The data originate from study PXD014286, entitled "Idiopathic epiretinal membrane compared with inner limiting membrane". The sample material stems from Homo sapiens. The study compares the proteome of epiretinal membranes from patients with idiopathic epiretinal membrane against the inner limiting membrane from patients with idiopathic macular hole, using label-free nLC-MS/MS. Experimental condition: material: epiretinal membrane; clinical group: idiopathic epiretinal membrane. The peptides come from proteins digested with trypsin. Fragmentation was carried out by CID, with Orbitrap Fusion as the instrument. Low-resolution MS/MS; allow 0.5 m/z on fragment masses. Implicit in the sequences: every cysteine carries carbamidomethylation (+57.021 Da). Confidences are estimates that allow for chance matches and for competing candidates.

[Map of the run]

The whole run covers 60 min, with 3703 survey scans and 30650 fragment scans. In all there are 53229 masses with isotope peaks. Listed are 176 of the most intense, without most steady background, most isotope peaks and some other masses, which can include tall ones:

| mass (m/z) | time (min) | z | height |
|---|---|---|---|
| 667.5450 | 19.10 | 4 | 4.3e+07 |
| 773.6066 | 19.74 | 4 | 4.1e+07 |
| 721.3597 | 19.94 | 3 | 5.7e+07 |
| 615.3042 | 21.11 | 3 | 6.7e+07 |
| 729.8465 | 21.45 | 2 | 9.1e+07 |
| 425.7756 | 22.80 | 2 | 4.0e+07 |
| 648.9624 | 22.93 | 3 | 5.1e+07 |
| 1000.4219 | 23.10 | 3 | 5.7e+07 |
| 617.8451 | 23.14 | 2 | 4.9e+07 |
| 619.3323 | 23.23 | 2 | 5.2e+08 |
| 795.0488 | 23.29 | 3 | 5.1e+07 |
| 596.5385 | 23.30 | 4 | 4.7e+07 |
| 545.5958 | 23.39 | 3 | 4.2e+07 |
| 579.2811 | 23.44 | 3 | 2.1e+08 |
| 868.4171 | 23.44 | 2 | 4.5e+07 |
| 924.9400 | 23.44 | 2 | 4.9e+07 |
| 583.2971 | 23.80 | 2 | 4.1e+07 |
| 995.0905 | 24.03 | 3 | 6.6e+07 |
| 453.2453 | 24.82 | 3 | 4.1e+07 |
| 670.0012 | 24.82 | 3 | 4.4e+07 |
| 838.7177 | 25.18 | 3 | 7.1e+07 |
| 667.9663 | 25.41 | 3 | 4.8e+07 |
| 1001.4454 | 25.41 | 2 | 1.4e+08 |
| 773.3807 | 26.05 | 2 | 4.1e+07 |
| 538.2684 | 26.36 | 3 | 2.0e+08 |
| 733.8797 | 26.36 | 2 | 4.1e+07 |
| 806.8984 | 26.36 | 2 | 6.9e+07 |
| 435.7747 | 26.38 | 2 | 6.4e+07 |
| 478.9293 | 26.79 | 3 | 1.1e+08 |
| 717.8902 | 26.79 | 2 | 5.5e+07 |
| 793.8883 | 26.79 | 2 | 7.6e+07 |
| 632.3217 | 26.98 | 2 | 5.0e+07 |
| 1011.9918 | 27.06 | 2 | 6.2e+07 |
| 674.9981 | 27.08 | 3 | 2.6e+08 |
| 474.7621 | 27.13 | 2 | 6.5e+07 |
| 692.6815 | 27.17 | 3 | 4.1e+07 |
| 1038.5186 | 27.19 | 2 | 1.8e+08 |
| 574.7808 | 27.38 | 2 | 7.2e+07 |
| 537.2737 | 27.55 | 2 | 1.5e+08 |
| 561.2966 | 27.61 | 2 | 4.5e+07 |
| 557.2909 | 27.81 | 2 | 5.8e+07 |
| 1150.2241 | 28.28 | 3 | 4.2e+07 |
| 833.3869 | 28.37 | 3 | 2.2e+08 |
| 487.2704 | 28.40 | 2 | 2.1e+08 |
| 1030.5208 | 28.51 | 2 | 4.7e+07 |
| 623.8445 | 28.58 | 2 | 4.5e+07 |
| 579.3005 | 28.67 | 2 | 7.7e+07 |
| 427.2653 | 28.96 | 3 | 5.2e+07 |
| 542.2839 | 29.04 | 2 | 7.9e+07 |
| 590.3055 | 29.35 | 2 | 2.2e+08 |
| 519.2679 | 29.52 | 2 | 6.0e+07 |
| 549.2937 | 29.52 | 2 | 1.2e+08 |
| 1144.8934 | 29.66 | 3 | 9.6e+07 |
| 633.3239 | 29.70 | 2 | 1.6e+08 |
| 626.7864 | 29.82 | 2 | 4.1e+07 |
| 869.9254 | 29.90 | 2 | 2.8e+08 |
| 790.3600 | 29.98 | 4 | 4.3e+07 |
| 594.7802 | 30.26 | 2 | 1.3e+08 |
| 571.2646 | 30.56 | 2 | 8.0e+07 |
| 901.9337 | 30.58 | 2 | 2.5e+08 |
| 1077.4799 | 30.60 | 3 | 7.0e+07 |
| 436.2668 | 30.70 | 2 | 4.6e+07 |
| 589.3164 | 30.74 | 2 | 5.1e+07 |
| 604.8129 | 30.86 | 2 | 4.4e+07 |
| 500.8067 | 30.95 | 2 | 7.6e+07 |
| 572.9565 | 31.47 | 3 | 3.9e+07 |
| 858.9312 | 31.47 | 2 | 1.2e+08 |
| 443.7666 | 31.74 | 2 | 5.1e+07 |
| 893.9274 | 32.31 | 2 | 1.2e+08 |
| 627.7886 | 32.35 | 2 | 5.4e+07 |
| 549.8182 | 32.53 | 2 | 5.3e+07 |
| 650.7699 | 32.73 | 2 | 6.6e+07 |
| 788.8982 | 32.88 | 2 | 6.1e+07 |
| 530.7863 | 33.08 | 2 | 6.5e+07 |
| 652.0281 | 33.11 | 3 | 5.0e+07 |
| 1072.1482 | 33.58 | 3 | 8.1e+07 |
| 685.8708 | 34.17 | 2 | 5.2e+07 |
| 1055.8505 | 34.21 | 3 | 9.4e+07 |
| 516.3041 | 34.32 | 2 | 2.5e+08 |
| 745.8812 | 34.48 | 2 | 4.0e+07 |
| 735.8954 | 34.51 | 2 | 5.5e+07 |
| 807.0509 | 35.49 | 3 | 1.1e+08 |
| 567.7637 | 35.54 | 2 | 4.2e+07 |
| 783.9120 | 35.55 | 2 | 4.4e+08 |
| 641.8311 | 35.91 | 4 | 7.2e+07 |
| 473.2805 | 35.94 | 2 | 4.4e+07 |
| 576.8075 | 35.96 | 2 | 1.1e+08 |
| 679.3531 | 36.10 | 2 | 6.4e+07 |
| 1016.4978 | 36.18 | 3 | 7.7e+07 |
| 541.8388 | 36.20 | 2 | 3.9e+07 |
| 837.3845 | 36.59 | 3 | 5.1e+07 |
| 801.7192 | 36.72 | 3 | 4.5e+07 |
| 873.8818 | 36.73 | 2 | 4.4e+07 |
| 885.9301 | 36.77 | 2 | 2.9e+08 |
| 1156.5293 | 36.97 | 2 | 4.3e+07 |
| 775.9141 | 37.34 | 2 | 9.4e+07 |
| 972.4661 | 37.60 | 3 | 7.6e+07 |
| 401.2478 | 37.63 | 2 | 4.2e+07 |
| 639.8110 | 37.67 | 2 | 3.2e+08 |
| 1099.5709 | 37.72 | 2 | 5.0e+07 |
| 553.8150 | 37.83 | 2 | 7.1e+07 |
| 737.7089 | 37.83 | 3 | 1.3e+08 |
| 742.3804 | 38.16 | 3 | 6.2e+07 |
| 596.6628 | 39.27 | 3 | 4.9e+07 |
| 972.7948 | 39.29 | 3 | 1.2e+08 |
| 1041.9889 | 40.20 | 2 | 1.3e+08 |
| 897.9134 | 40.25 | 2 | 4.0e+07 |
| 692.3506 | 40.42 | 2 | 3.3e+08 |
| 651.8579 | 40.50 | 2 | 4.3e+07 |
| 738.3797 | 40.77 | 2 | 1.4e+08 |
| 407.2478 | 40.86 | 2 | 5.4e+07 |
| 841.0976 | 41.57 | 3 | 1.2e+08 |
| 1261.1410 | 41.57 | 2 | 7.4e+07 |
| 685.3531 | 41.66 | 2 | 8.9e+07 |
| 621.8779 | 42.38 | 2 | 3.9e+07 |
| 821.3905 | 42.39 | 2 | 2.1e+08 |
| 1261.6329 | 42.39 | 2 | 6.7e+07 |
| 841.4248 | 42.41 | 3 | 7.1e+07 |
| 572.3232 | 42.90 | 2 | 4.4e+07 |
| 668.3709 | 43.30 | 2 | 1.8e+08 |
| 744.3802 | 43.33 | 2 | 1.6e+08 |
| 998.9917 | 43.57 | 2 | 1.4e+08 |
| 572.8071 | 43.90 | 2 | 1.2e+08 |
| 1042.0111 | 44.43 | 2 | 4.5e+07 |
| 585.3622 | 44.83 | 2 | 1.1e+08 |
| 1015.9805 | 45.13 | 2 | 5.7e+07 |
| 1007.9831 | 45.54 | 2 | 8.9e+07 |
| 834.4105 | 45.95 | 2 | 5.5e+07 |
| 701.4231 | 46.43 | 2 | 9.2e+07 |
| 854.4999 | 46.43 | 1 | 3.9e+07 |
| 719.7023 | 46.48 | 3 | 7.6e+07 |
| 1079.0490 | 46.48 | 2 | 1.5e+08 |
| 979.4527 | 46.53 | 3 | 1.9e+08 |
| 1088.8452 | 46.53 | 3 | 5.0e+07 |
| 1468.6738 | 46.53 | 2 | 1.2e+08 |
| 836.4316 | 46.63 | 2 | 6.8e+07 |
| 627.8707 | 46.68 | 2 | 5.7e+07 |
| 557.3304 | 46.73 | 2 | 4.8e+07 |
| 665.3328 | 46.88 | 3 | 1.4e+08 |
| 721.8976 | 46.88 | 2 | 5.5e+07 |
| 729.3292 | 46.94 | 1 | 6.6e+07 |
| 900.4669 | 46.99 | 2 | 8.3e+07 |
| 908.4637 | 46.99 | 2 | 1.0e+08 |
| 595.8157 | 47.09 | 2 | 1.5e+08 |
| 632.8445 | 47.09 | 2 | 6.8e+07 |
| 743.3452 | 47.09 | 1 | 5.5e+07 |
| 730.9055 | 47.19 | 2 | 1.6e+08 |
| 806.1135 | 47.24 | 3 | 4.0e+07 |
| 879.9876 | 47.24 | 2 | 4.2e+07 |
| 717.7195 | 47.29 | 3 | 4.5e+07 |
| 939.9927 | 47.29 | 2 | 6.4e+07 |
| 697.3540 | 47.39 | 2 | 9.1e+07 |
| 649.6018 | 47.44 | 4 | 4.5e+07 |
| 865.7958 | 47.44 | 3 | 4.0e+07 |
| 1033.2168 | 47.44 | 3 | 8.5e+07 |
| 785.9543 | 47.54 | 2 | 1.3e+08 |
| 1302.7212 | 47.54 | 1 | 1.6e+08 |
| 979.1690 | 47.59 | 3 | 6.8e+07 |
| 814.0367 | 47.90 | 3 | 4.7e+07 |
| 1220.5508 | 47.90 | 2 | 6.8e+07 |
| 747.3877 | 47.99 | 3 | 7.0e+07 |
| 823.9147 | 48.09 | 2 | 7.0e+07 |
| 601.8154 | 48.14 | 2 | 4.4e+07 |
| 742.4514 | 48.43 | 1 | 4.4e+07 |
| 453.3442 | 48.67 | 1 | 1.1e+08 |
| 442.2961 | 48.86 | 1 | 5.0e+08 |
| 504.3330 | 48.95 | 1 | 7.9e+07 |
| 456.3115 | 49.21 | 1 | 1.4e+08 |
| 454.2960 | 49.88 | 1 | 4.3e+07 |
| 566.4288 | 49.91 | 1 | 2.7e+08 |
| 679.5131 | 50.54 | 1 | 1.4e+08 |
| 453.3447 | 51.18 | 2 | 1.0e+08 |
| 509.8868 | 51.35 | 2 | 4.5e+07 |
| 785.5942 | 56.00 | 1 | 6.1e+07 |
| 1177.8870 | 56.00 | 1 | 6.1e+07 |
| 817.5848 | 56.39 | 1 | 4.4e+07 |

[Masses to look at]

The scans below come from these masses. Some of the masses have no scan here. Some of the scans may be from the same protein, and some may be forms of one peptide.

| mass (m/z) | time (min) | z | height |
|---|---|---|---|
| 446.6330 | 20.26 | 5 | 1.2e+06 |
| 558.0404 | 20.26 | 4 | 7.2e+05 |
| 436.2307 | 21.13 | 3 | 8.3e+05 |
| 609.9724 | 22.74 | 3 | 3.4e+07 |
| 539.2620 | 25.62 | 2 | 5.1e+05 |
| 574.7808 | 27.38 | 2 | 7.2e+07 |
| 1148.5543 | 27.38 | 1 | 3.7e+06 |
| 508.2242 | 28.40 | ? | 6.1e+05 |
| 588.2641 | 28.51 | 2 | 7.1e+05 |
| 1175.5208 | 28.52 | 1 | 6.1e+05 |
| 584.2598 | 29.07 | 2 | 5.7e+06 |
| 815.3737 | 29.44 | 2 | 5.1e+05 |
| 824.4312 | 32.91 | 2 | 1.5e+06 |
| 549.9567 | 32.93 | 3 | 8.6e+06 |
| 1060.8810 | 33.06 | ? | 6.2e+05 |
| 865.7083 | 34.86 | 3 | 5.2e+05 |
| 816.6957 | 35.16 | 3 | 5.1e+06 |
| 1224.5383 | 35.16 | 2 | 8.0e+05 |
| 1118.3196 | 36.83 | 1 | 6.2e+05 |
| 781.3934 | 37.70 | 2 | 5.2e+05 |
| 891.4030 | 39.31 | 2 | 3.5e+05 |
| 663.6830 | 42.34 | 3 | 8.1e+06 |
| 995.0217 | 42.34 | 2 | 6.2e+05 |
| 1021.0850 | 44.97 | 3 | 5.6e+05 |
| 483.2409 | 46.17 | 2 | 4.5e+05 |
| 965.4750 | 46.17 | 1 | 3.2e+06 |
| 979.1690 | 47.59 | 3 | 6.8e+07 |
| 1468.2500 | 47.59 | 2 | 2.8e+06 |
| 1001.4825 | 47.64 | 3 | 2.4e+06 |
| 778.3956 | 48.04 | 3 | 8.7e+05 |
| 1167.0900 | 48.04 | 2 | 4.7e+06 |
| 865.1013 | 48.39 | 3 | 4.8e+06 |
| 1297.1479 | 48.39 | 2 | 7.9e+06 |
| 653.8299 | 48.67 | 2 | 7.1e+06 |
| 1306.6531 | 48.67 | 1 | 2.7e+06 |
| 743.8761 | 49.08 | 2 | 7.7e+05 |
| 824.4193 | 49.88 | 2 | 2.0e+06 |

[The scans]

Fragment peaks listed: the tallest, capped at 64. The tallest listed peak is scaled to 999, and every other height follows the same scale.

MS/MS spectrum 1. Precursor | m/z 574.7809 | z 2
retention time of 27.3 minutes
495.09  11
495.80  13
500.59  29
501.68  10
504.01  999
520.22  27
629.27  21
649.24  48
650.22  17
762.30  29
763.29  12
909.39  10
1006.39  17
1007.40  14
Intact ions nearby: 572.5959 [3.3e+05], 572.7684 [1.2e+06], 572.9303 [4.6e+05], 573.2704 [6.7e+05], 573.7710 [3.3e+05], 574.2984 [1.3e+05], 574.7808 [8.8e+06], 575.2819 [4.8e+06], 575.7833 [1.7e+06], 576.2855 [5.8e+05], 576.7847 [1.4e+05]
Suggested sequence: AAPFLECQGR
Assignment confidence: 0.99
Fragment assignments: 504.01 = y_8++, 520.22 = y_4, 629.27 = b_6, 649.24 = y_5, 650.22 = y_5 isotope, 762.30 = y_6, 763.29 = y_6 isotope

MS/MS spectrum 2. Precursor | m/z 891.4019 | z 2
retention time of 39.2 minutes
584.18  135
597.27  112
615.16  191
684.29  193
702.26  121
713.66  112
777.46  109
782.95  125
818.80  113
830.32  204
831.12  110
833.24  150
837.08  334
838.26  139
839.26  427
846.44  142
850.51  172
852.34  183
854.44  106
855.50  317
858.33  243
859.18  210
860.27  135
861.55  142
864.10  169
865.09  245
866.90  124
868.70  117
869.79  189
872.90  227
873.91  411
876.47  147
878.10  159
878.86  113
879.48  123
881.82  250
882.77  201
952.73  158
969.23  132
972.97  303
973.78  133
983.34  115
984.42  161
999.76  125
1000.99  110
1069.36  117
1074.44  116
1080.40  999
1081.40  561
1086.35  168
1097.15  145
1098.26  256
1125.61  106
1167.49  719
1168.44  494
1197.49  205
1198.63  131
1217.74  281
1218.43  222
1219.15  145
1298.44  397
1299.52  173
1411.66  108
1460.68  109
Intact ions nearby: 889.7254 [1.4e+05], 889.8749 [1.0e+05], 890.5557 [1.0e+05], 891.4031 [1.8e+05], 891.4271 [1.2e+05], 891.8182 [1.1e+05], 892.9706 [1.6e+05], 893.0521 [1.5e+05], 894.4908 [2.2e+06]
Suggested sequence: GGGQALMSPGSCLEDFR
Assignment confidence: 0.90
Fragment assignments: 584.18 = y_10++, 597.27 = b_7-H2O, 615.16 = b_7, 684.29 = b_8-H2O, 702.26 = b_8, 839.26 = y_6, 983.34 = y_8, 1080.40 = y_9, 1081.40 = y_9 isotope, 1086.35 = b_12-NH3, 1167.49 = y_10, 1168.44 = y_10 isotope, 1298.44 = y_11, 1299.52 = y_11 isotope, 1411.66 = y_12

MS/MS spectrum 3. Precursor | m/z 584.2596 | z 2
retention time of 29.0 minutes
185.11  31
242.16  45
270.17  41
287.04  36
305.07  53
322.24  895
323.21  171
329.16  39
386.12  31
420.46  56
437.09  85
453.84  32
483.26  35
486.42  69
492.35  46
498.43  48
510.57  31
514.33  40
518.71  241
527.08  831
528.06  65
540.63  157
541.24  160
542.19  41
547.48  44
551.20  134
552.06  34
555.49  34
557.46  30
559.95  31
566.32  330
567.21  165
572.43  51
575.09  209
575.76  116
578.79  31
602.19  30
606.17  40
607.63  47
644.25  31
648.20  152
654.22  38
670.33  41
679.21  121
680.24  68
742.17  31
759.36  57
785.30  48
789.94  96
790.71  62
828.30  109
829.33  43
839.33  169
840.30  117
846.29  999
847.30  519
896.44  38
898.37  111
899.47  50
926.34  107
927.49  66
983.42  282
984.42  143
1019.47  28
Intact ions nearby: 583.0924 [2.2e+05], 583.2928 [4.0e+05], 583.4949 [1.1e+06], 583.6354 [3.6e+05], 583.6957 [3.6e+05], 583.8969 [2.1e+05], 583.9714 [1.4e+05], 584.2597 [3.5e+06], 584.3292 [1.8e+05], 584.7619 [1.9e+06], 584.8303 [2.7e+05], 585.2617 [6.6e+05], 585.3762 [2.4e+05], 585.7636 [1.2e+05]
Suggested sequence: SPGSCLEDFR
Assignment confidence: 0.99
Fragment assignments: 185.11 = b_2, 242.16 = b_3, 305.07 = y_2-NH3, 322.24 = y_2, 329.16 = b_4, 437.09 = y_3, 492.35 = y_8++, 541.24 = y_9++, 566.32 = y_4, 567.21 = y_4 isotope, 575.09 = p-H2O++, 602.19 = b_6, 679.21 = y_5, 680.24 = y_5 isotope, 828.30 = b_8-H2O, 829.33 = b_8-H2O isotope, 839.33 = y_6, 840.30 = y_6 isotope, 846.29 = b_8, 847.30 = b_8 isotope, 926.34 = y_7, 927.49 = y_7 isotope, 983.42 = y_8, 984.42 = y_8 isotope

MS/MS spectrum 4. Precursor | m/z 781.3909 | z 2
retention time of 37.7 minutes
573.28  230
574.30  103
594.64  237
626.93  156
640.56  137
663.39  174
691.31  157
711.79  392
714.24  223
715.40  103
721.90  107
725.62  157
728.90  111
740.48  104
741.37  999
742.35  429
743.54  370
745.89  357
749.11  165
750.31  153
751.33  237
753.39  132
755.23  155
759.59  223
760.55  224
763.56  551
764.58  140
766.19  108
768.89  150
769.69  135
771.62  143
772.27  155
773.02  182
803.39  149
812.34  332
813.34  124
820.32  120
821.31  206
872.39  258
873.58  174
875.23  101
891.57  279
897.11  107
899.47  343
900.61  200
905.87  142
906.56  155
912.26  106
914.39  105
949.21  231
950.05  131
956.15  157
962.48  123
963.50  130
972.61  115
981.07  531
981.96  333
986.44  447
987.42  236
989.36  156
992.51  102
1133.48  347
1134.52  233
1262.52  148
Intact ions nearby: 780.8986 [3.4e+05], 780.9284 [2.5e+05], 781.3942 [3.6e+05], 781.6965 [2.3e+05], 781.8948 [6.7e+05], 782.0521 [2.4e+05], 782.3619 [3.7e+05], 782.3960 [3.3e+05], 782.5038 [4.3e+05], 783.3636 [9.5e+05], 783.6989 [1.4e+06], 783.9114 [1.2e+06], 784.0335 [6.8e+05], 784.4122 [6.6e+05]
Suggested sequence: ADLQ(deam)FSSAPAPDTLK
Assignment confidence: 0.98
Fragment assignments: 573.28 = y_5, 574.30 = y_5 isotope, 663.39 = b_6, 741.37 = y_7, 742.35 = y_7 isotope, 745.89 = y_14++, 772.27 = p-H2O++, 803.39 = b_8-H2O, 812.34 = y_8, 813.34 = y_8 isotope, 821.31 = b_8, 899.47 = y_9, 900.61 = y_9 isotope, 986.44 = y_10, 987.42 = y_10 isotope, 989.36 = b_10, 1133.48 = y_11, 1134.52 = y_11 isotope, 1262.52 = y_12

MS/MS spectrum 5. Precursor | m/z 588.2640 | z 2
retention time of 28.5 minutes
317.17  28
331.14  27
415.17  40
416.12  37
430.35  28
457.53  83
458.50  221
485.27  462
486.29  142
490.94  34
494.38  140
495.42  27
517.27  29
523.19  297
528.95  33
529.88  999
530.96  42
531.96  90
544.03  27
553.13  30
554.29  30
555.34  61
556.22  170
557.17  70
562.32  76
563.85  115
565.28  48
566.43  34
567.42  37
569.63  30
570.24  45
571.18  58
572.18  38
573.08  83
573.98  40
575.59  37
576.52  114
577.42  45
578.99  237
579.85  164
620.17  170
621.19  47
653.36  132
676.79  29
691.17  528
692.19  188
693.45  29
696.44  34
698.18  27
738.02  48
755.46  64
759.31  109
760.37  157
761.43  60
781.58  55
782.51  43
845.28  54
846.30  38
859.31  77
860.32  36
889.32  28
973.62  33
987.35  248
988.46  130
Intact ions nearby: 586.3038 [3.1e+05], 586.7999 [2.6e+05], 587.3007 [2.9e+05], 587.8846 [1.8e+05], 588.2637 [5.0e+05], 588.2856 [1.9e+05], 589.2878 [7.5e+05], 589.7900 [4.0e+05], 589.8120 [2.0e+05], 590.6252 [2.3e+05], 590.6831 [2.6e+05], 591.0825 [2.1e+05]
Suggested sequence: CAVCEAPAQAV
Assignment confidence: 0.99
Fragment assignments: 317.17 = y_3, 331.14 = b_3, 485.27 = y_5, 486.29 = y_5 isotope, 556.22 = y_6, 557.17 = y_6 isotope, 620.17 = b_5, 621.19 = b_5 isotope, 691.17 = b_6, 692.19 = b_6 isotope, 845.28 = y_8, 859.31 = b_8, 860.32 = b_8 isotope, 987.35 = b_9, 988.46 = b_9 isotope

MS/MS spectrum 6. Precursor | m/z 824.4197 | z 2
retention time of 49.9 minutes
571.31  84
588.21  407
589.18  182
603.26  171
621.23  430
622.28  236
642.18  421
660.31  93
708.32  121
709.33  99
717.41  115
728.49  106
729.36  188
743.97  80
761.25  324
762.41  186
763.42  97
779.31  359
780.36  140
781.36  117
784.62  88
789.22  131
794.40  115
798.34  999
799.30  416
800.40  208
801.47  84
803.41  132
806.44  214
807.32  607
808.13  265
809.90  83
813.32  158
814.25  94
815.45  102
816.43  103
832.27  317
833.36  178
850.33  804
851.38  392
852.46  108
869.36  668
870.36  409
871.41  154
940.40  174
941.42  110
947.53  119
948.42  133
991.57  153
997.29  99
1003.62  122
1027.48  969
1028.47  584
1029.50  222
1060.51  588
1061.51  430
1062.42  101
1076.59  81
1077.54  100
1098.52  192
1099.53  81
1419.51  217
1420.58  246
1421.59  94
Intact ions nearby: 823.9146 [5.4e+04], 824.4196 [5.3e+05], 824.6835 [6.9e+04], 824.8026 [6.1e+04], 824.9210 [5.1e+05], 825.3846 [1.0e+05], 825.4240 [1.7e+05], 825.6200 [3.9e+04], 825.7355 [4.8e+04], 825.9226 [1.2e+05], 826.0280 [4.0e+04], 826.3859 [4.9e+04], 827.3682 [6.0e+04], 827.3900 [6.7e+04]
Suggested sequence: SYWLASAAPLPMMPL
Assignment confidence: 0.99
Fragment assignments: 588.21 = y_5, 589.18 = y_5 isotope, 603.26 = b_5-H2O, 621.23 = b_5, 708.32 = b_6, 761.25 = b_7-H2O, 762.41 = b_7-H2O isotope, 779.31 = b_7, 780.36 = b_7 isotope, 798.34 = y_7, 799.30 = y_7 isotope, 815.45 = p-H2O++, 850.33 = b_8, 851.38 = b_8 isotope, 869.36 = y_8, 870.36 = y_8 isotope, 940.40 = y_9, 941.42 = y_9 isotope, 947.53 = b_9, 1027.48 = y_10, 1028.47 = y_10 isotope, 1060.51 = b_10, 1061.51 = b_10 isotope, 1098.52 = y_11, 1099.53 = y_11 isotope, 1419.51 = b_13

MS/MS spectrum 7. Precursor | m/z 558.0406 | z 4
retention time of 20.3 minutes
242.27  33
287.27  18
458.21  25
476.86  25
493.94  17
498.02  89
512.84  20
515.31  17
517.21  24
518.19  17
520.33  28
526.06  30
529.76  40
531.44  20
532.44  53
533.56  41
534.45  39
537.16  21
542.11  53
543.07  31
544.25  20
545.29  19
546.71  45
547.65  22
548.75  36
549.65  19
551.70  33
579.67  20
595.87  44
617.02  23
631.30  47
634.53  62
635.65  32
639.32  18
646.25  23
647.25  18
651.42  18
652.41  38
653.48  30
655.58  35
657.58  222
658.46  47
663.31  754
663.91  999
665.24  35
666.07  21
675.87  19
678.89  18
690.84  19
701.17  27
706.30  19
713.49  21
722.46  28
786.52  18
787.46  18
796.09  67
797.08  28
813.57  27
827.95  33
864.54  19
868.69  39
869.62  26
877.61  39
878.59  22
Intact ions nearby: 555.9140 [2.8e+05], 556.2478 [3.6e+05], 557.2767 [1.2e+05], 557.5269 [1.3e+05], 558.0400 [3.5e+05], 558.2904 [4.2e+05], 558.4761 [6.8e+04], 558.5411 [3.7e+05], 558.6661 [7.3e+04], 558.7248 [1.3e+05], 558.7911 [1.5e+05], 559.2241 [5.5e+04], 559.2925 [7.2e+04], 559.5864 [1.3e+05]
Suggested sequence: IKPHQGQHIGEMSFLQHNK
Assignment confidence: 0.99
Fragment assignments: 242.27 = b_2, 520.33 = b_9++, 595.87 = y_10++, 652.41 = y_11++, 663.31 = y_17+++, 722.46 = b_13++, 796.09 = b_14++, 813.57 = y_14++, 877.61 = y_15++

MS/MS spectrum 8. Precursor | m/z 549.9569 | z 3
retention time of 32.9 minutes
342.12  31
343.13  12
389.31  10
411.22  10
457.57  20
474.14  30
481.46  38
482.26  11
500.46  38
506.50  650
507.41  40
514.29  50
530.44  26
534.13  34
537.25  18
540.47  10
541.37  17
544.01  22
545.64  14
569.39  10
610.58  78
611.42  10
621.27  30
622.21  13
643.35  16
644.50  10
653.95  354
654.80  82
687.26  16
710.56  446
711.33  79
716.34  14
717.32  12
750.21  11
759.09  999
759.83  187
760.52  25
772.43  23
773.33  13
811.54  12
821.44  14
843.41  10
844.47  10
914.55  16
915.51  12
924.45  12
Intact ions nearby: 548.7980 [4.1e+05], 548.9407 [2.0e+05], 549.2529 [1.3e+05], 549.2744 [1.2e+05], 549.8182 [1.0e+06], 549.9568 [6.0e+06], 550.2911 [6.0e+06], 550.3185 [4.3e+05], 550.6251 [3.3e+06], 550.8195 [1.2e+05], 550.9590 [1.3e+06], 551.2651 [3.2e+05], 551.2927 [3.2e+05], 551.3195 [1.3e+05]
Suggested sequence: MPLSEEAIRPYVSR
Assignment confidence: 0.99
Fragment assignments: 342.12 = b_3, 474.14 = y_12+++, 481.46 = y_8++, 506.50 = y_13+++, 514.29 = b_9++, 544.01 = p-H2O+++, 610.58 = y_10++, 621.27 = y_5, 622.21 = y_5 isotope, 653.95 = y_11++, 710.56 = y_12++, 759.09 = y_13++

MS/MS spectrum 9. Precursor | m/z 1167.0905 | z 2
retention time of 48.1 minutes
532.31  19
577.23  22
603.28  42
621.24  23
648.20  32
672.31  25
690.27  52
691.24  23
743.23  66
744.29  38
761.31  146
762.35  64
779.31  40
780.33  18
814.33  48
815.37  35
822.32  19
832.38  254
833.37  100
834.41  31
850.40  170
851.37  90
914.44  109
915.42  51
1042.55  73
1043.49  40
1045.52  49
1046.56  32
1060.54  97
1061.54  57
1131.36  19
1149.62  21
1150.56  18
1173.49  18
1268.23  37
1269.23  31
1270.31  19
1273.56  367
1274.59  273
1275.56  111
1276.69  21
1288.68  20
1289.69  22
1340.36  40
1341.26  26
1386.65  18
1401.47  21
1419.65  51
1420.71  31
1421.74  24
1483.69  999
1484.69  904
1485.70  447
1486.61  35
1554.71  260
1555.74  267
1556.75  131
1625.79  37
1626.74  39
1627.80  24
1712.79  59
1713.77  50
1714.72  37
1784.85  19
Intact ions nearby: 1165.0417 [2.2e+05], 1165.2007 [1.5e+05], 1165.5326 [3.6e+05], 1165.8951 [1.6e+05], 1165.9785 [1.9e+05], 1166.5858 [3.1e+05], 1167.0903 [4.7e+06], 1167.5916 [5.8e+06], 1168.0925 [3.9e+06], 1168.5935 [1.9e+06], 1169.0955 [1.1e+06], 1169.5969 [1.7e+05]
Against scan 6, the neutral mass is about 685.34 Da heavier. Recurring here: that scan's b_5, b_7, b_8, b_10 and b_13. Shifted by that mass: scan 6's y_5 to 1273.56 (y_11 here), y_7 to 1483.69 (y_13 here), y_8 to 1554.71 (y_14 here), y_9 to 1625.79 (y_15 here), y_10 to 1712.79 (y_16 here).
Suggested sequence: SYWLASAAPLPMMPLSEEAIR
Assignment confidence: 0.90
Fragment assignments: 603.28 = b_5-H2O, 621.24 = b_5, 690.27 = b_6-H2O, 761.31 = b_7-H2O, 762.35 = b_7-H2O isotope, 779.31 = b_7, 780.33 = b_7 isotope, 822.32 = a_8, 832.38 = b_8-H2O, 833.37 = b_8-H2O isotope, 850.40 = b_8, 851.37 = b_8 isotope, 914.44 = y_8, 915.42 = y_8 isotope, 1042.55 = b_10-H2O, 1045.52 = y_9, 1046.56 = y_9 isotope, 1060.54 = b_10, 1061.54 = b_10 isotope, 1273.56 = y_11, 1274.59 = y_11 isotope, 1288.68 = b_12, 1386.65 = y_12, 1419.65 = b_13, 1420.71 = b_13 isotope, 1483.69 = y_13, 1484.69 = y_13 isotope, 1554.71 = y_14, 1555.74 = y_14 isotope, 1625.79 = y_15, 1626.74 = y_15 isotope, 1712.79 = y_16, 1713.77 = y_16 isotope

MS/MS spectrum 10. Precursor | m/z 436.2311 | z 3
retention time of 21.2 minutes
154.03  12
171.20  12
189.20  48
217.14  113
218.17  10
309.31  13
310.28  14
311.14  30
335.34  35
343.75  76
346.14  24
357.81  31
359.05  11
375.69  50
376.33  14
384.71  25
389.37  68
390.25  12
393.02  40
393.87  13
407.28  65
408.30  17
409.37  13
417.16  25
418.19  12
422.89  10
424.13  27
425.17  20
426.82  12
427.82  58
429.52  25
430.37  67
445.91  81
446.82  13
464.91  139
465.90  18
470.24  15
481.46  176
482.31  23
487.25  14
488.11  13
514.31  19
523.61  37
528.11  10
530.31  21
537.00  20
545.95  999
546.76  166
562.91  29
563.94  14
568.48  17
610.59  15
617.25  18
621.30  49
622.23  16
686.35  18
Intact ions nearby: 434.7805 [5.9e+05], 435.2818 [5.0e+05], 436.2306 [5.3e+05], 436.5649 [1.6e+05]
Compared with scan 8, this peptide measures about 341.18 Da lighter. Shared peaks include scan 8's y_5 and y_8++. Moved by the same mass, divided by the ion's charge: that scan's b_9++ to 343.75 (b_6++ here).
Suggested sequence: SEEAIRPYVSR
Assignment confidence: 0.98
Fragment assignments: 189.20 = a_2, 217.14 = b_2, 311.14 = y_5++, 343.75 = b_6++, 346.14 = b_3, 389.37 = y_6++, 417.16 = b_4, 445.91 = y_7++, 464.91 = b_8-H2O++, 481.46 = y_8++, 530.31 = b_5, 545.95 = y_9++, 621.30 = y_5, 622.23 = y_5 isotope

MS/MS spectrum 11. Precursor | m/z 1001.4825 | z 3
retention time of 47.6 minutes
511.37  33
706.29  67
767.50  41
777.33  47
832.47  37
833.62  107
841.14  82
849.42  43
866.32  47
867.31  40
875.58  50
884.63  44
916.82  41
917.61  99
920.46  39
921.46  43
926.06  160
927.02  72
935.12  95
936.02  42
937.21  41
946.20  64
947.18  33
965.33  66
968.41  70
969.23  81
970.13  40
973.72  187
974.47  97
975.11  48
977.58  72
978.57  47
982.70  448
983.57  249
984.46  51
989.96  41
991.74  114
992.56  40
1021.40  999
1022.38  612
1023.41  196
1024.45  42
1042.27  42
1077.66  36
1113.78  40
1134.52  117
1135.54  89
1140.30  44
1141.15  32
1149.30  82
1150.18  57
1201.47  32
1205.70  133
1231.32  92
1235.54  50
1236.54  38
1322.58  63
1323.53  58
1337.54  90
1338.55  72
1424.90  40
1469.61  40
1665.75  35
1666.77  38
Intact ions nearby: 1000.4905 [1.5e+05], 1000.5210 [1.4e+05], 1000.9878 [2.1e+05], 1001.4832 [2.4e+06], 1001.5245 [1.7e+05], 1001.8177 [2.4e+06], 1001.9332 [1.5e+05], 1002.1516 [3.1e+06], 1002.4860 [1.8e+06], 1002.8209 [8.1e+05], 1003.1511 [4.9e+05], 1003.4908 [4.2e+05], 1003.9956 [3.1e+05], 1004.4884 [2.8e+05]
Suggested sequence: AHNQDLGLAGSCLPVFSTLPFAYCNIH
Assignment confidence: 0.90
Fragment assignments: 511.37 = y_8++, 706.29 = y_5, 767.50 = b_15++, 777.33 = y_6, 833.62 = y_14++, 841.14 = b_16++, 849.42 = b_8, 884.63 = b_17++, 920.46 = b_9, 926.06 = b_18-H2O++, 935.12 = b_18++, 977.58 = b_10, 978.57 = b_10 isotope, 982.70 = b_19-H2O++, 991.74 = b_19++, 1021.40 = y_8, 1022.38 = y_8 isotope, 1077.66 = y_19++, 1113.78 = b_21++, 1134.52 = y_9, 1135.54 = y_9 isotope, 1149.30 = b_22++, 1235.54 = y_10, 1236.54 = y_10 isotope, 1322.58 = y_11, 1323.53 = y_11 isotope, 1337.54 = b_13, 1338.55 = b_13 isotope, 1469.61 = y_12, 1665.75 = y_14, 1666.77 = y_14 isotope

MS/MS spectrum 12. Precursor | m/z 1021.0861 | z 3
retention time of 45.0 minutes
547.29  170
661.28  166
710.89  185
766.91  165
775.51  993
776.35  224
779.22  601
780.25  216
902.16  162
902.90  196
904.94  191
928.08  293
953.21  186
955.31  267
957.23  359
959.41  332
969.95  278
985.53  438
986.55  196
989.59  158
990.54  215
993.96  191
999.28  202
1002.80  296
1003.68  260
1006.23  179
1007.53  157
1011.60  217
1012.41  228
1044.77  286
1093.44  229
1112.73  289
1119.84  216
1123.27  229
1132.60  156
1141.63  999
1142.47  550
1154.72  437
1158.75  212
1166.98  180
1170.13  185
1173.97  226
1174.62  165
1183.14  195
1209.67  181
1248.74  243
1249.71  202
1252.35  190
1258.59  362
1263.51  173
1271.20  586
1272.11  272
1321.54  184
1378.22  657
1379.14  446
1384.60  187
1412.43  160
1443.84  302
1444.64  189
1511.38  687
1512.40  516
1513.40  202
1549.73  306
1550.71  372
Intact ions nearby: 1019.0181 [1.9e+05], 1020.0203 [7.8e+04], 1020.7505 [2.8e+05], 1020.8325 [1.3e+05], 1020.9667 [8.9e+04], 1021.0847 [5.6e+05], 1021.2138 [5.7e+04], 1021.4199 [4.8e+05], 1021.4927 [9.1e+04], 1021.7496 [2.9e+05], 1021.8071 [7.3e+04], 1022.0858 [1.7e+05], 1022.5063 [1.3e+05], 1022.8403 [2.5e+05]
Suggested sequence: CGGCCNDEGLECVPTEESNITMQIMR with an M+1 precursor
Assignment confidence: 0.90
Fragment assignments: 547.29 = y_4, 661.28 = y_5-NH3, 775.51 = y_13++, 779.22 = y_6, 780.25 = y_6 isotope, 904.94 = y_15++, 953.21 = b_8, 1006.23 = y_8, 1093.44 = y_9, 1123.27 = b_10, 1141.63 = b_20++, 1252.35 = b_11, 1321.54 = b_23++, 1378.22 = b_24++, 1412.43 = b_12, 1443.84 = b_25++, 1511.38 = b_13, 1512.40 = b_13 isotope, 1549.73 = y_13

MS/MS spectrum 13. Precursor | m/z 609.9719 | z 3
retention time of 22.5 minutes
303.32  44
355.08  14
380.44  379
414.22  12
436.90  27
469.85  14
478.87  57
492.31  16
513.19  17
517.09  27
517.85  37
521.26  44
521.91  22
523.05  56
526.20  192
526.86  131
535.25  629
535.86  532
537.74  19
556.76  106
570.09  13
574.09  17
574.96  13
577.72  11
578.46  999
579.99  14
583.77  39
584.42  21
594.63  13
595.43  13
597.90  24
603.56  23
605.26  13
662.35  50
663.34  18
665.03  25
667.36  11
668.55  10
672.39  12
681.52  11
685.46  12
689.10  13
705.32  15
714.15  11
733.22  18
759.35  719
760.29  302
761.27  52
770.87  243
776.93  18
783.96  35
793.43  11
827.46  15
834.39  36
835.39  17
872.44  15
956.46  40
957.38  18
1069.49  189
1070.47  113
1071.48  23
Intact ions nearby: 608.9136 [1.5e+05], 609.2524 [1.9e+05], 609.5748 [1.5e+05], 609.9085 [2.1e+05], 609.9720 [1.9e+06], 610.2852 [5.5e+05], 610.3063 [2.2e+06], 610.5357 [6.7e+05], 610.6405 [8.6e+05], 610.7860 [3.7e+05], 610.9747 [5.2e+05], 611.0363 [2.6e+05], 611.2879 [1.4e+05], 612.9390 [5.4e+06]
Suggested sequence: GRP(ox)GTP(ox)GTAEIPGP(ox)P(ox)GFR
Assignment confidence: 0.35
Fragment assignments: 303.32 = y_5++, 380.44 = y_7++, 436.90 = y_8++, 478.87 = b_10++, 526.20 = b_11-H2O++, 535.25 = b_11++, 578.46 = y_11-H2O++, 583.77 = b_12++, 662.35 = y_6, 663.34 = y_6 isotope, 759.35 = y_7, 760.29 = y_7 isotope, 956.46 = b_10, 957.38 = b_10 isotope, 1069.49 = b_11, 1070.47 = b_11 isotope

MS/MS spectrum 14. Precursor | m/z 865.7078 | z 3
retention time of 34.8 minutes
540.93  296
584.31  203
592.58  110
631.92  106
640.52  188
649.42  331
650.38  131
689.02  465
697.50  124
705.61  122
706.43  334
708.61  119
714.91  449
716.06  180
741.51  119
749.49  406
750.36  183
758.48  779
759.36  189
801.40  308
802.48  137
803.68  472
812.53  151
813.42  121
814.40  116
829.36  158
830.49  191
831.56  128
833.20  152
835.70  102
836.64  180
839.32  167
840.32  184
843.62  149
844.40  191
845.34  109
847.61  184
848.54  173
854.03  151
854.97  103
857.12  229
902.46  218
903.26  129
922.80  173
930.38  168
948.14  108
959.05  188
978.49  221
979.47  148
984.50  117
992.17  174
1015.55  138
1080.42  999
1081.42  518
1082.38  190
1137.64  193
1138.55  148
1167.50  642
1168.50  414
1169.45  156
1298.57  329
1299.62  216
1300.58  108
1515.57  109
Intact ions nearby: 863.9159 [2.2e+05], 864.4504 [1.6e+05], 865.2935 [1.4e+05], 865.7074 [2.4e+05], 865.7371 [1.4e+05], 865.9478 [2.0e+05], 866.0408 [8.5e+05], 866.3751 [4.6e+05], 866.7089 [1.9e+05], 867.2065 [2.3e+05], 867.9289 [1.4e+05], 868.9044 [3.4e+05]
Against scan 2, the neutral mass is about 813.31 Da heavier. Recurring here: that scan's y_6, y_9, y_10 and y_11. Shifted by that mass: that scan's b_8 to 1515.57 (b_16 here).
Suggested sequence: M(ox)HTGAGDQGGGQALMSPGSCLEDFR
Assignment confidence: 0.85
Fragment assignments: 540.93 = y_9++, 649.42 = b_14++, 706.43 = y_12++, 714.91 = b_15++, 749.49 = b_16-H2O++, 758.48 = b_16++, 835.70 = b_18++, 839.32 = y_6, 959.05 = b_20++, 1015.55 = b_21++, 1080.42 = y_9, 1081.42 = y_9 isotope, 1137.64 = b_23++, 1167.50 = y_10, 1168.50 = y_10 isotope, 1298.57 = y_11, 1299.62 = y_11 isotope, 1515.57 = b_16

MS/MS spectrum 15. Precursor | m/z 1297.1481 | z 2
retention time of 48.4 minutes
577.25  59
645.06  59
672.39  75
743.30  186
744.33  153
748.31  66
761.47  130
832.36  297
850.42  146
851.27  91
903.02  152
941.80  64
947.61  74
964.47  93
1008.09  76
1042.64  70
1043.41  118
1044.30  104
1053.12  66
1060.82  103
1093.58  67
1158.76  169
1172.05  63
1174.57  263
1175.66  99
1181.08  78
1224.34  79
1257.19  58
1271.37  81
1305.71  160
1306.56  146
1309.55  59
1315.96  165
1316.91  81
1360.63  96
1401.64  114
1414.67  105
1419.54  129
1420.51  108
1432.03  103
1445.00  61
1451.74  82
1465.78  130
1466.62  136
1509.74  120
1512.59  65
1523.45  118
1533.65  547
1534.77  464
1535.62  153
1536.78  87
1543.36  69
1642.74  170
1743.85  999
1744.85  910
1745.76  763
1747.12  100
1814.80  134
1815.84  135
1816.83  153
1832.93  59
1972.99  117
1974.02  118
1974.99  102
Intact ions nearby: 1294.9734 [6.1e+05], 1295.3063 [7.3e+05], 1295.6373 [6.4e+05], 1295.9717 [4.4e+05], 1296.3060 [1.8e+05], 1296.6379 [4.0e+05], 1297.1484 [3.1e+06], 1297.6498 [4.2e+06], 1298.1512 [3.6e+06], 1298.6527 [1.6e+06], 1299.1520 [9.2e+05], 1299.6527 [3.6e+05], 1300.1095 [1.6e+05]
Relative to scan 9, the neutral mass is about 260.12 Da heavier. The peaks in common include scan 9's b_8. Shifted by that mass: that scan's y_8 to 1174.57 (y_10 here), y_9 to 1305.71 (y_11 here), y_11 to 1533.65 (y_13 here), y_13 to 1743.85 (y_15 here), y_14 to 1814.80 (y_16 here).
Suggested sequence: SYWLASAAPLPMMPLSEEAIRPY
Assignment confidence: 0.99
Fragment assignments: 748.31 = y_6, 761.47 = b_7-H2O, 832.36 = b_8-H2O, 850.42 = b_8, 851.27 = b_8 isotope, 947.61 = b_9, 964.47 = y_8, 1042.64 = b_10-H2O, 1172.05 = y_21++, 1174.57 = y_10, 1175.66 = y_10 isotope, 1305.71 = y_11, 1306.56 = y_11 isotope, 1401.64 = b_13-H2O, 1419.54 = b_13 or y_12-NH3, 1533.65 = y_13, 1534.77 = y_13 isotope, 1743.85 = y_15, 1744.85 = y_15 isotope, 1814.80 = y_16, 1815.84 = y_16 isotope, 1972.99 = y_18, 1974.02 = y_18 isotope

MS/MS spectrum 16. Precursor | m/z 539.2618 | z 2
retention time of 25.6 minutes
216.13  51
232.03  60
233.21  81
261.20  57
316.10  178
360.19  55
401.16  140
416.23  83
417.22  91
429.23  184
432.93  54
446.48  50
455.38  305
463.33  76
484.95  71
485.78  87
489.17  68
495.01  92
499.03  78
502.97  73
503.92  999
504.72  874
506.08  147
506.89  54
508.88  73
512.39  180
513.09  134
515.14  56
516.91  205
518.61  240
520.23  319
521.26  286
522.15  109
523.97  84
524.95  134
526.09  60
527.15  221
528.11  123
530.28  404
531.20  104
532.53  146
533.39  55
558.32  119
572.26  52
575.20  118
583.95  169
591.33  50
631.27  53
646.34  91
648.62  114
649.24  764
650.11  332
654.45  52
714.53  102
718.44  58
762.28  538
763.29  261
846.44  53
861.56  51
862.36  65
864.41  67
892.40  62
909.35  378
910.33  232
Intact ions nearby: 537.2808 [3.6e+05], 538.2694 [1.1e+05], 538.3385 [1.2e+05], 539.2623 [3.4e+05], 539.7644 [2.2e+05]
Compared with scan 1, the neutral mass is about 71.04 Da lighter. The peaks in common include that scan's y_4, y_5, y_6 and y_8++. Moved by the same mass: scan 1's b_6 to 558.32 (b_5 here).
Suggested sequence: APFLECQGR
Assignment confidence: 0.99
Fragment assignments: 232.03 = y_2, 316.10 = b_3, 360.19 = y_3, 429.23 = b_4, 455.38 = y_7++, 503.92 = y_8++, 520.23 = y_4, 530.28 = p-H2O++, 558.32 = b_5, 631.27 = y_5-H2O, 649.24 = y_5, 650.11 = y_5 isotope, 762.28 = y_6, 763.29 = y_6 isotope, 846.44 = b_7, 892.40 = y_7-NH3, 909.35 = y_7, 910.33 = y_7 isotope

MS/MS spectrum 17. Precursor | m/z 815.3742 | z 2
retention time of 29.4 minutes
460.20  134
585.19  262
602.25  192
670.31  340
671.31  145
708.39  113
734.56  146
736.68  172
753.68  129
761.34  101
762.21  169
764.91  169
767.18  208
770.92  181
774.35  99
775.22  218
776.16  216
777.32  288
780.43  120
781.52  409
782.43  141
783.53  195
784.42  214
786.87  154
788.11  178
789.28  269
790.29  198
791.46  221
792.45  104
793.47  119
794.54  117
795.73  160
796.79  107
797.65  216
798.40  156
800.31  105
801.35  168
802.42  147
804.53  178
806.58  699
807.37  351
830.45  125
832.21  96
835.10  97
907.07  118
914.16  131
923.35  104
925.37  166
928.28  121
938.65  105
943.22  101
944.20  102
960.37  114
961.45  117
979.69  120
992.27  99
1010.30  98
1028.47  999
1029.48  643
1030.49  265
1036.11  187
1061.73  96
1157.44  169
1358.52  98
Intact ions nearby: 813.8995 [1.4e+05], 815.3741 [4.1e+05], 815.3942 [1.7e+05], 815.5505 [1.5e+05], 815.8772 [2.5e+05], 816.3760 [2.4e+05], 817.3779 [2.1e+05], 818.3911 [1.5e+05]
Suggested sequence: QTDQEPTCPLGMPR
Assignment confidence: 0.90
Fragment assignments: 460.20 = y_4, 585.19 = b_5-NH3, 602.25 = b_5, 670.31 = y_6, 800.31 = b_7, 806.58 = p-H2O++, 830.45 = y_7, 960.37 = b_8, 1028.47 = y_9, 1029.48 = y_9 isotope, 1157.44 = y_10, 1358.52 = b_12

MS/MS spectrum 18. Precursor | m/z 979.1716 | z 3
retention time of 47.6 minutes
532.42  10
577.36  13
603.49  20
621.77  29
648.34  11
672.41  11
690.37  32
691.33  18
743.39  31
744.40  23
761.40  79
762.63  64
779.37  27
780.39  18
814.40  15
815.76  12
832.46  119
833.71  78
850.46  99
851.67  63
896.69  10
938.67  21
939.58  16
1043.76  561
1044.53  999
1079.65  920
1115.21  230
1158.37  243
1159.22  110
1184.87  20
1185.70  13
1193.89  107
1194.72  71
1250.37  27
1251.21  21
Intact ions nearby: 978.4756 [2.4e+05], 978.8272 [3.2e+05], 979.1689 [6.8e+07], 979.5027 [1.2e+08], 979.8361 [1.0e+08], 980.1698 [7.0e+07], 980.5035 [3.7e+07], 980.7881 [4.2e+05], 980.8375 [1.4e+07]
Suggested sequence: SYWLASAAPLPMMPLSEEAIRPYVSR
Assignment confidence: 0.90
Fragment assignments: 779.37 = b_7, 832.46 = b_8-H2O, 938.67 = y_16++, 1043.76 = y_18++, 1158.37 = y_21++ or b_21++, 1184.87 = y_22-H2O++, 1193.89 = y_22++, 1250.37 = y_23++

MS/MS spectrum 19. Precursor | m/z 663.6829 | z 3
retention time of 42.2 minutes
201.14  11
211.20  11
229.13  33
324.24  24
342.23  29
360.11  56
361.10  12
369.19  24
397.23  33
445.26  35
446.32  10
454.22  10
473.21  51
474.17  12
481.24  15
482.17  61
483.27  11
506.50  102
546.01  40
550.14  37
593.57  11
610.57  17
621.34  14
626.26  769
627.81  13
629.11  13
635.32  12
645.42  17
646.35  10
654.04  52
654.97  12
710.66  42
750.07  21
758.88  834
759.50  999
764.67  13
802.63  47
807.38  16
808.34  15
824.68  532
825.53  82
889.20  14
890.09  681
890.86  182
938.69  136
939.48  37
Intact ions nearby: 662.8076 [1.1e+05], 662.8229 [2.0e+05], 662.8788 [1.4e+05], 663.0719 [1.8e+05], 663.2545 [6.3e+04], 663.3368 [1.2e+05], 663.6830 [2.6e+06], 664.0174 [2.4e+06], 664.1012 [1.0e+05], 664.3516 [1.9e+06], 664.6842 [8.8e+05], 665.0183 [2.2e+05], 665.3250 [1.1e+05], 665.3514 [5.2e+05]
Compared with scan 8, this peptide measures about 341.18 Da heavier. The peaks in common include that scan's y_11++, y_12++ and y_13++.
Suggested sequence: LPMMPLSEEAIRPYVSR
Assignment confidence: 0.99
Fragment assignments: 324.24 = b_3-H2O, 342.23 = b_3, 445.26 = a_4, 473.21 = b_4, 474.17 = b_4 isotope, 546.01 = y_9++, 626.26 = y_16+++, 654.04 = y_11++, 710.66 = y_12++, 750.07 = y_13-H2O++, 758.88 = y_13++, 824.68 = y_14++, 890.09 = y_15++, 938.69 = y_16++

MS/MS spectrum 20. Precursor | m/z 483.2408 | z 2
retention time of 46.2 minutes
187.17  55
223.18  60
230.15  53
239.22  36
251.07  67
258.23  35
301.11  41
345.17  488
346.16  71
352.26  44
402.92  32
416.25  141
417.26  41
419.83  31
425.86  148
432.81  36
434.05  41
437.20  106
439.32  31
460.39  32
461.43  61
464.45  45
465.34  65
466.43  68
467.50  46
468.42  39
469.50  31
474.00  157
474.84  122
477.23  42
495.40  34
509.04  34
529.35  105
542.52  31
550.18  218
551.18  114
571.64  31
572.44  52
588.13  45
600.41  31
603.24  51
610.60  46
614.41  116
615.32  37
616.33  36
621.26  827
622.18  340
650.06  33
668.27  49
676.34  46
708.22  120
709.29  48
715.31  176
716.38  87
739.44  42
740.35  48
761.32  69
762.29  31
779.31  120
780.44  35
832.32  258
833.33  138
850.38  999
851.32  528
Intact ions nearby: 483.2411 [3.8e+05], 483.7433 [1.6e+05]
Against scan 6, the neutral mass is about 682.36 Da lighter. Recurring here: that scan's b_5, b_6, b_7 and b_8. Moved by the same mass: scan 6's y_8 to 187.17 (y_2 here), y_9 to 258.23 (y_3 here), y_10 to 345.17 (y_4 here), y_11 to 416.25 (y_5 here).
Suggested sequence: SYWLASAAP
Assignment confidence: 0.99
Fragment assignments: 187.17 = y_2, 251.07 = b_2, 258.23 = y_3, 345.17 = y_4, 416.25 = y_5, 417.26 = y_5 isotope, 437.20 = b_3, 474.00 = p-H2O++, 529.35 = y_6, 550.18 = b_4, 603.24 = b_5-H2O, 621.26 = b_5, 622.18 = b_5 isotope, 708.22 = b_6, 709.29 = b_6 isotope, 715.31 = y_7, 716.38 = y_7 isotope, 761.32 = b_7-H2O, 762.29 = b_7-H2O isotope, 779.31 = b_7, 780.44 = b_7 isotope, 832.32 = b_8-H2O, 833.33 = b_8-H2O isotope, 850.38 = b_8, 851.32 = b_8 isotope

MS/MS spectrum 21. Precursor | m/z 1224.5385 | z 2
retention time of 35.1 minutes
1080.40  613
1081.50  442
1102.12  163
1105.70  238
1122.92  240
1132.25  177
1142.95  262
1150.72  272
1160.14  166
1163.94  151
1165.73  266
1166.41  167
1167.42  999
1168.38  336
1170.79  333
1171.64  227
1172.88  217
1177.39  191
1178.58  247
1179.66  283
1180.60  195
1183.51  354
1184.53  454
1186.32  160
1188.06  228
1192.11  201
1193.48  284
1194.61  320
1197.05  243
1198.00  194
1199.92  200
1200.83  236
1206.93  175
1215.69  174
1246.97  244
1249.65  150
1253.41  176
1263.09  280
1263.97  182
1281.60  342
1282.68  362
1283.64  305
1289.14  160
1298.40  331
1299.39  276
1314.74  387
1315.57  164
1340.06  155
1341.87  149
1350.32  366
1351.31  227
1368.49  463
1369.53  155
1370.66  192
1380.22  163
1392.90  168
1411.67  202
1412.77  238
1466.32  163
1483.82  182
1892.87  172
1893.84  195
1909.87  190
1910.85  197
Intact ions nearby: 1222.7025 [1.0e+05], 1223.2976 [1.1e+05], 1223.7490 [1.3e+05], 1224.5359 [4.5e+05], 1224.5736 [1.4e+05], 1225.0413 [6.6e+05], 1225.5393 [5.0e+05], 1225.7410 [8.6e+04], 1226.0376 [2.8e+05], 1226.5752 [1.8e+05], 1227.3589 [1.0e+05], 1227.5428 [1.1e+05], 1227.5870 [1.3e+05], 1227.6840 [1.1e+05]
Against scan 2, the neutral mass is about 666.27 Da heavier. Recurring here: that scan's y_9, y_10, y_11 and y_12. Moved by the same mass: scan 2's b_7 to 1281.60 (b_14 here), b_8 to 1368.49 (b_15 here).
Suggested sequence: HTGAGDQGGGQALMSPGSCLEDFR
Assignment confidence: 0.90
Fragment assignments: 1080.40 = y_9, 1081.50 = y_9 isotope, 1105.70 = y_22++, 1167.42 = y_10, 1168.38 = y_10 isotope, 1215.69 = p-H2O++, 1281.60 = b_14, 1298.40 = y_11, 1299.39 = y_11 isotope, 1368.49 = b_15, 1369.53 = b_15 isotope, 1411.67 = y_12, 1909.87 = y_18, 1910.85 = y_18 isotope

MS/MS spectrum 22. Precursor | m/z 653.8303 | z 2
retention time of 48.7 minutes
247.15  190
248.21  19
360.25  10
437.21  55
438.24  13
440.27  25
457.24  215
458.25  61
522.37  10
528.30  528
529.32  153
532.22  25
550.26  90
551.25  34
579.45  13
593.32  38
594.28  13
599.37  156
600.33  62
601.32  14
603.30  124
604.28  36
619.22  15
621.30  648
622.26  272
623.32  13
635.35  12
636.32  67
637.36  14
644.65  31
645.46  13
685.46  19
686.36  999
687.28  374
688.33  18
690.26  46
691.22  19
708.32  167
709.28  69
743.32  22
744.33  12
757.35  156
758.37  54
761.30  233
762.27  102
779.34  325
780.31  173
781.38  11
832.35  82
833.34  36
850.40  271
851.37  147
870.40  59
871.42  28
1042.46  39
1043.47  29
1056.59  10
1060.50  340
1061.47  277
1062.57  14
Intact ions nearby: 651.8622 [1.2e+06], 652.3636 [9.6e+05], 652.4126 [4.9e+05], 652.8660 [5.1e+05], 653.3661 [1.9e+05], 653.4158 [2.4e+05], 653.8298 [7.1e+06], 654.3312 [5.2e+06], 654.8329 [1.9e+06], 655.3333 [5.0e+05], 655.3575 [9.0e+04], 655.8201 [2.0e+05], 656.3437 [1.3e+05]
Relative to scan 6, this peptide measures about 341.18 Da lighter. Recurring here: scan 6's b_5, b_6, b_7, b_8 and b_10. Shifted by that mass: that scan's y_5 to 247.15 (y_2 here), y_7 to 457.24 (y_4 here), y_8 to 528.30 (y_5 here), y_9 to 599.37 (y_6 here), y_10 to 686.36 (y_7 here).
Suggested sequence: SYWLASAAPLPM
Assignment confidence: 0.99
Fragment assignments: 247.15 = y_2, 437.21 = b_3, 438.24 = b_3 isotope, 440.27 = y_4-NH3, 457.24 = y_4, 458.25 = y_4 isotope, 528.30 = y_5, 529.32 = y_5 isotope, 532.22 = b_4-H2O, 550.26 = b_4, 551.25 = b_4 isotope, 593.32 = a_5, 599.37 = y_6, 600.33 = y_6 isotope, 603.30 = b_5-H2O, 621.30 = b_5, 622.26 = b_5 isotope, 686.36 = y_7, 687.28 = y_7 isotope, 690.26 = b_6-H2O, 691.22 = b_6-H2O isotope, 708.32 = b_6, 709.28 = b_6 isotope, 757.35 = y_8, 758.37 = y_8 isotope, 761.30 = b_7-H2O, 762.27 = b_7-H2O isotope, 779.34 = b_7, 780.31 = b_7 isotope, 832.35 = b_8-H2O, 833.34 = b_8-H2O isotope, 850.40 = b_8, 851.37 = b_8 isotope, 870.40 = y_9, 871.42 = y_9 isotope, 1042.46 = b_10-H2O, 1043.47 = b_10-H2O isotope, 1060.50 = b_10, 1061.47 = b_10 isotope

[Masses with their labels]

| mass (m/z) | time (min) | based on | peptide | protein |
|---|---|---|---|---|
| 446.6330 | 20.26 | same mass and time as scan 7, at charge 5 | IKPHQGQHIGEMSFLQHNK | VEGFA |
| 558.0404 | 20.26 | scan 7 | IKPHQGQHIGEMSFLQHNK | VEGFA |
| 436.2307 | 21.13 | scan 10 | SEEAIRPYVSR | COL4A4 |
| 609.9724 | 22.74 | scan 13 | GRP(ox)GTP(ox)GTAEIPGP(ox)P(ox)GFR (only a guess) | COL4A4, if the peptide is right |
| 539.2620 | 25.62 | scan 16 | APFLECQGR | COL4A4 |
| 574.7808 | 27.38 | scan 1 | AAPFLECQGR | COL4A4 |
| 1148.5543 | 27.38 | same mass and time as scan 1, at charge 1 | AAPFLECQGR | COL4A4 |
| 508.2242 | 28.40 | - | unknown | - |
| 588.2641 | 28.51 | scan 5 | CAVCEAPAQAV | COL4A4 |
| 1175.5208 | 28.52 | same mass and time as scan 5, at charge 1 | CAVCEAPAQAV | COL4A4 |
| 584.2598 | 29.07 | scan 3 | SPGSCLEDFR | COL4A4 (or a close relative) |
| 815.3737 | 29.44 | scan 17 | QTDQEPTCPLGMPR | COL4A4 |
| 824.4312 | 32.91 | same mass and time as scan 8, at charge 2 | MPLSEEAIRPYVSR | COL4A4 |
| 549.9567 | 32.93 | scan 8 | MPLSEEAIRPYVSR | COL4A4 |
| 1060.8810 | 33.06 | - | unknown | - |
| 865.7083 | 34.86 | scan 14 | M(ox)HTGAGDQGGGQALMSPGSCLEDFR | COL4A4 |
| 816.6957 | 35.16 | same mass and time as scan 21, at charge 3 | HTGAGDQGGGQALMSPGSCLEDFR | COL4A4 |
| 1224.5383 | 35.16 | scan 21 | HTGAGDQGGGQALMSPGSCLEDFR | COL4A4 |
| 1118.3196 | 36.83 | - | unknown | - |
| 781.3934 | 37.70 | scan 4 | ADLQ(deam)FSSAPAPDTLK | COL4A4 |
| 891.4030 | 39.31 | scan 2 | GGGQALMSPGSCLEDFR | COL4A4 |
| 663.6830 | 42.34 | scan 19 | LPMMPLSEEAIRPYVSR | COL4A4 |
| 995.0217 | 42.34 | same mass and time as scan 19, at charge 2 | LPMMPLSEEAIRPYVSR | COL4A4 |
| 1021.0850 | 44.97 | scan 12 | CGGCCNDEGLECVPTEESNITMQIMR with an M+1 precursor | VEGFA |
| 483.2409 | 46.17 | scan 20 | SYWLASAAP | COL4A4 |
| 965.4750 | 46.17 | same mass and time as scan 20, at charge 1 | SYWLASAAP | COL4A4 |
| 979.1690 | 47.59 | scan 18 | SYWLASAAPLPMMPLSEEAIRPYVSR | COL4A4 |
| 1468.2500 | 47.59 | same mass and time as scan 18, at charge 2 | SYWLASAAPLPMMPLSEEAIRPYVSR | COL4A4 |
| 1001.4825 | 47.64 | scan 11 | AHNQDLGLAGSCLPVFSTLPFAYCNIH | COL4A4 |
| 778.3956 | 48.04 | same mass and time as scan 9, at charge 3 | SYWLASAAPLPMMPLSEEAIR | COL4A4 |
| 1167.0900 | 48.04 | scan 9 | SYWLASAAPLPMMPLSEEAIR | COL4A4 |
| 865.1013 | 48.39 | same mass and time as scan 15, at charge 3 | SYWLASAAPLPMMPLSEEAIRPY | COL4A4 |
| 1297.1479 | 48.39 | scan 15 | SYWLASAAPLPMMPLSEEAIRPY | COL4A4 |
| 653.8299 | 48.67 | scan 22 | SYWLASAAPLPM | COL4A4 |
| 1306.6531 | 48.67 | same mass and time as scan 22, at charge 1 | SYWLASAAPLPM | COL4A4 |
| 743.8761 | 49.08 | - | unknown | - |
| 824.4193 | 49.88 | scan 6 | SYWLASAAPLPMMPL | COL4A4 |

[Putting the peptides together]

- Scans 1, 2, 3, 4, 5, 6, 8, 9, 10, 11, 14, 15, 16, 17, 18, 19, 20, 21 and 22: 19 peptides of Collagen alpha-4(IV) chain (COL4A4, P53420). These scans cover residues 1473-1486, 1502-1528, 1540-1576, 1603-1637 and 1657-1671 of its 1690 residues. 1 of the peptides could also come from a close relative. Scan 13 may belong here too.
- Scans 7 and 12: 2 peptides of Vascular endothelial growth factor A, long form (VEGFA, P15692). These scans cover residues 263-307 of its 395 residues.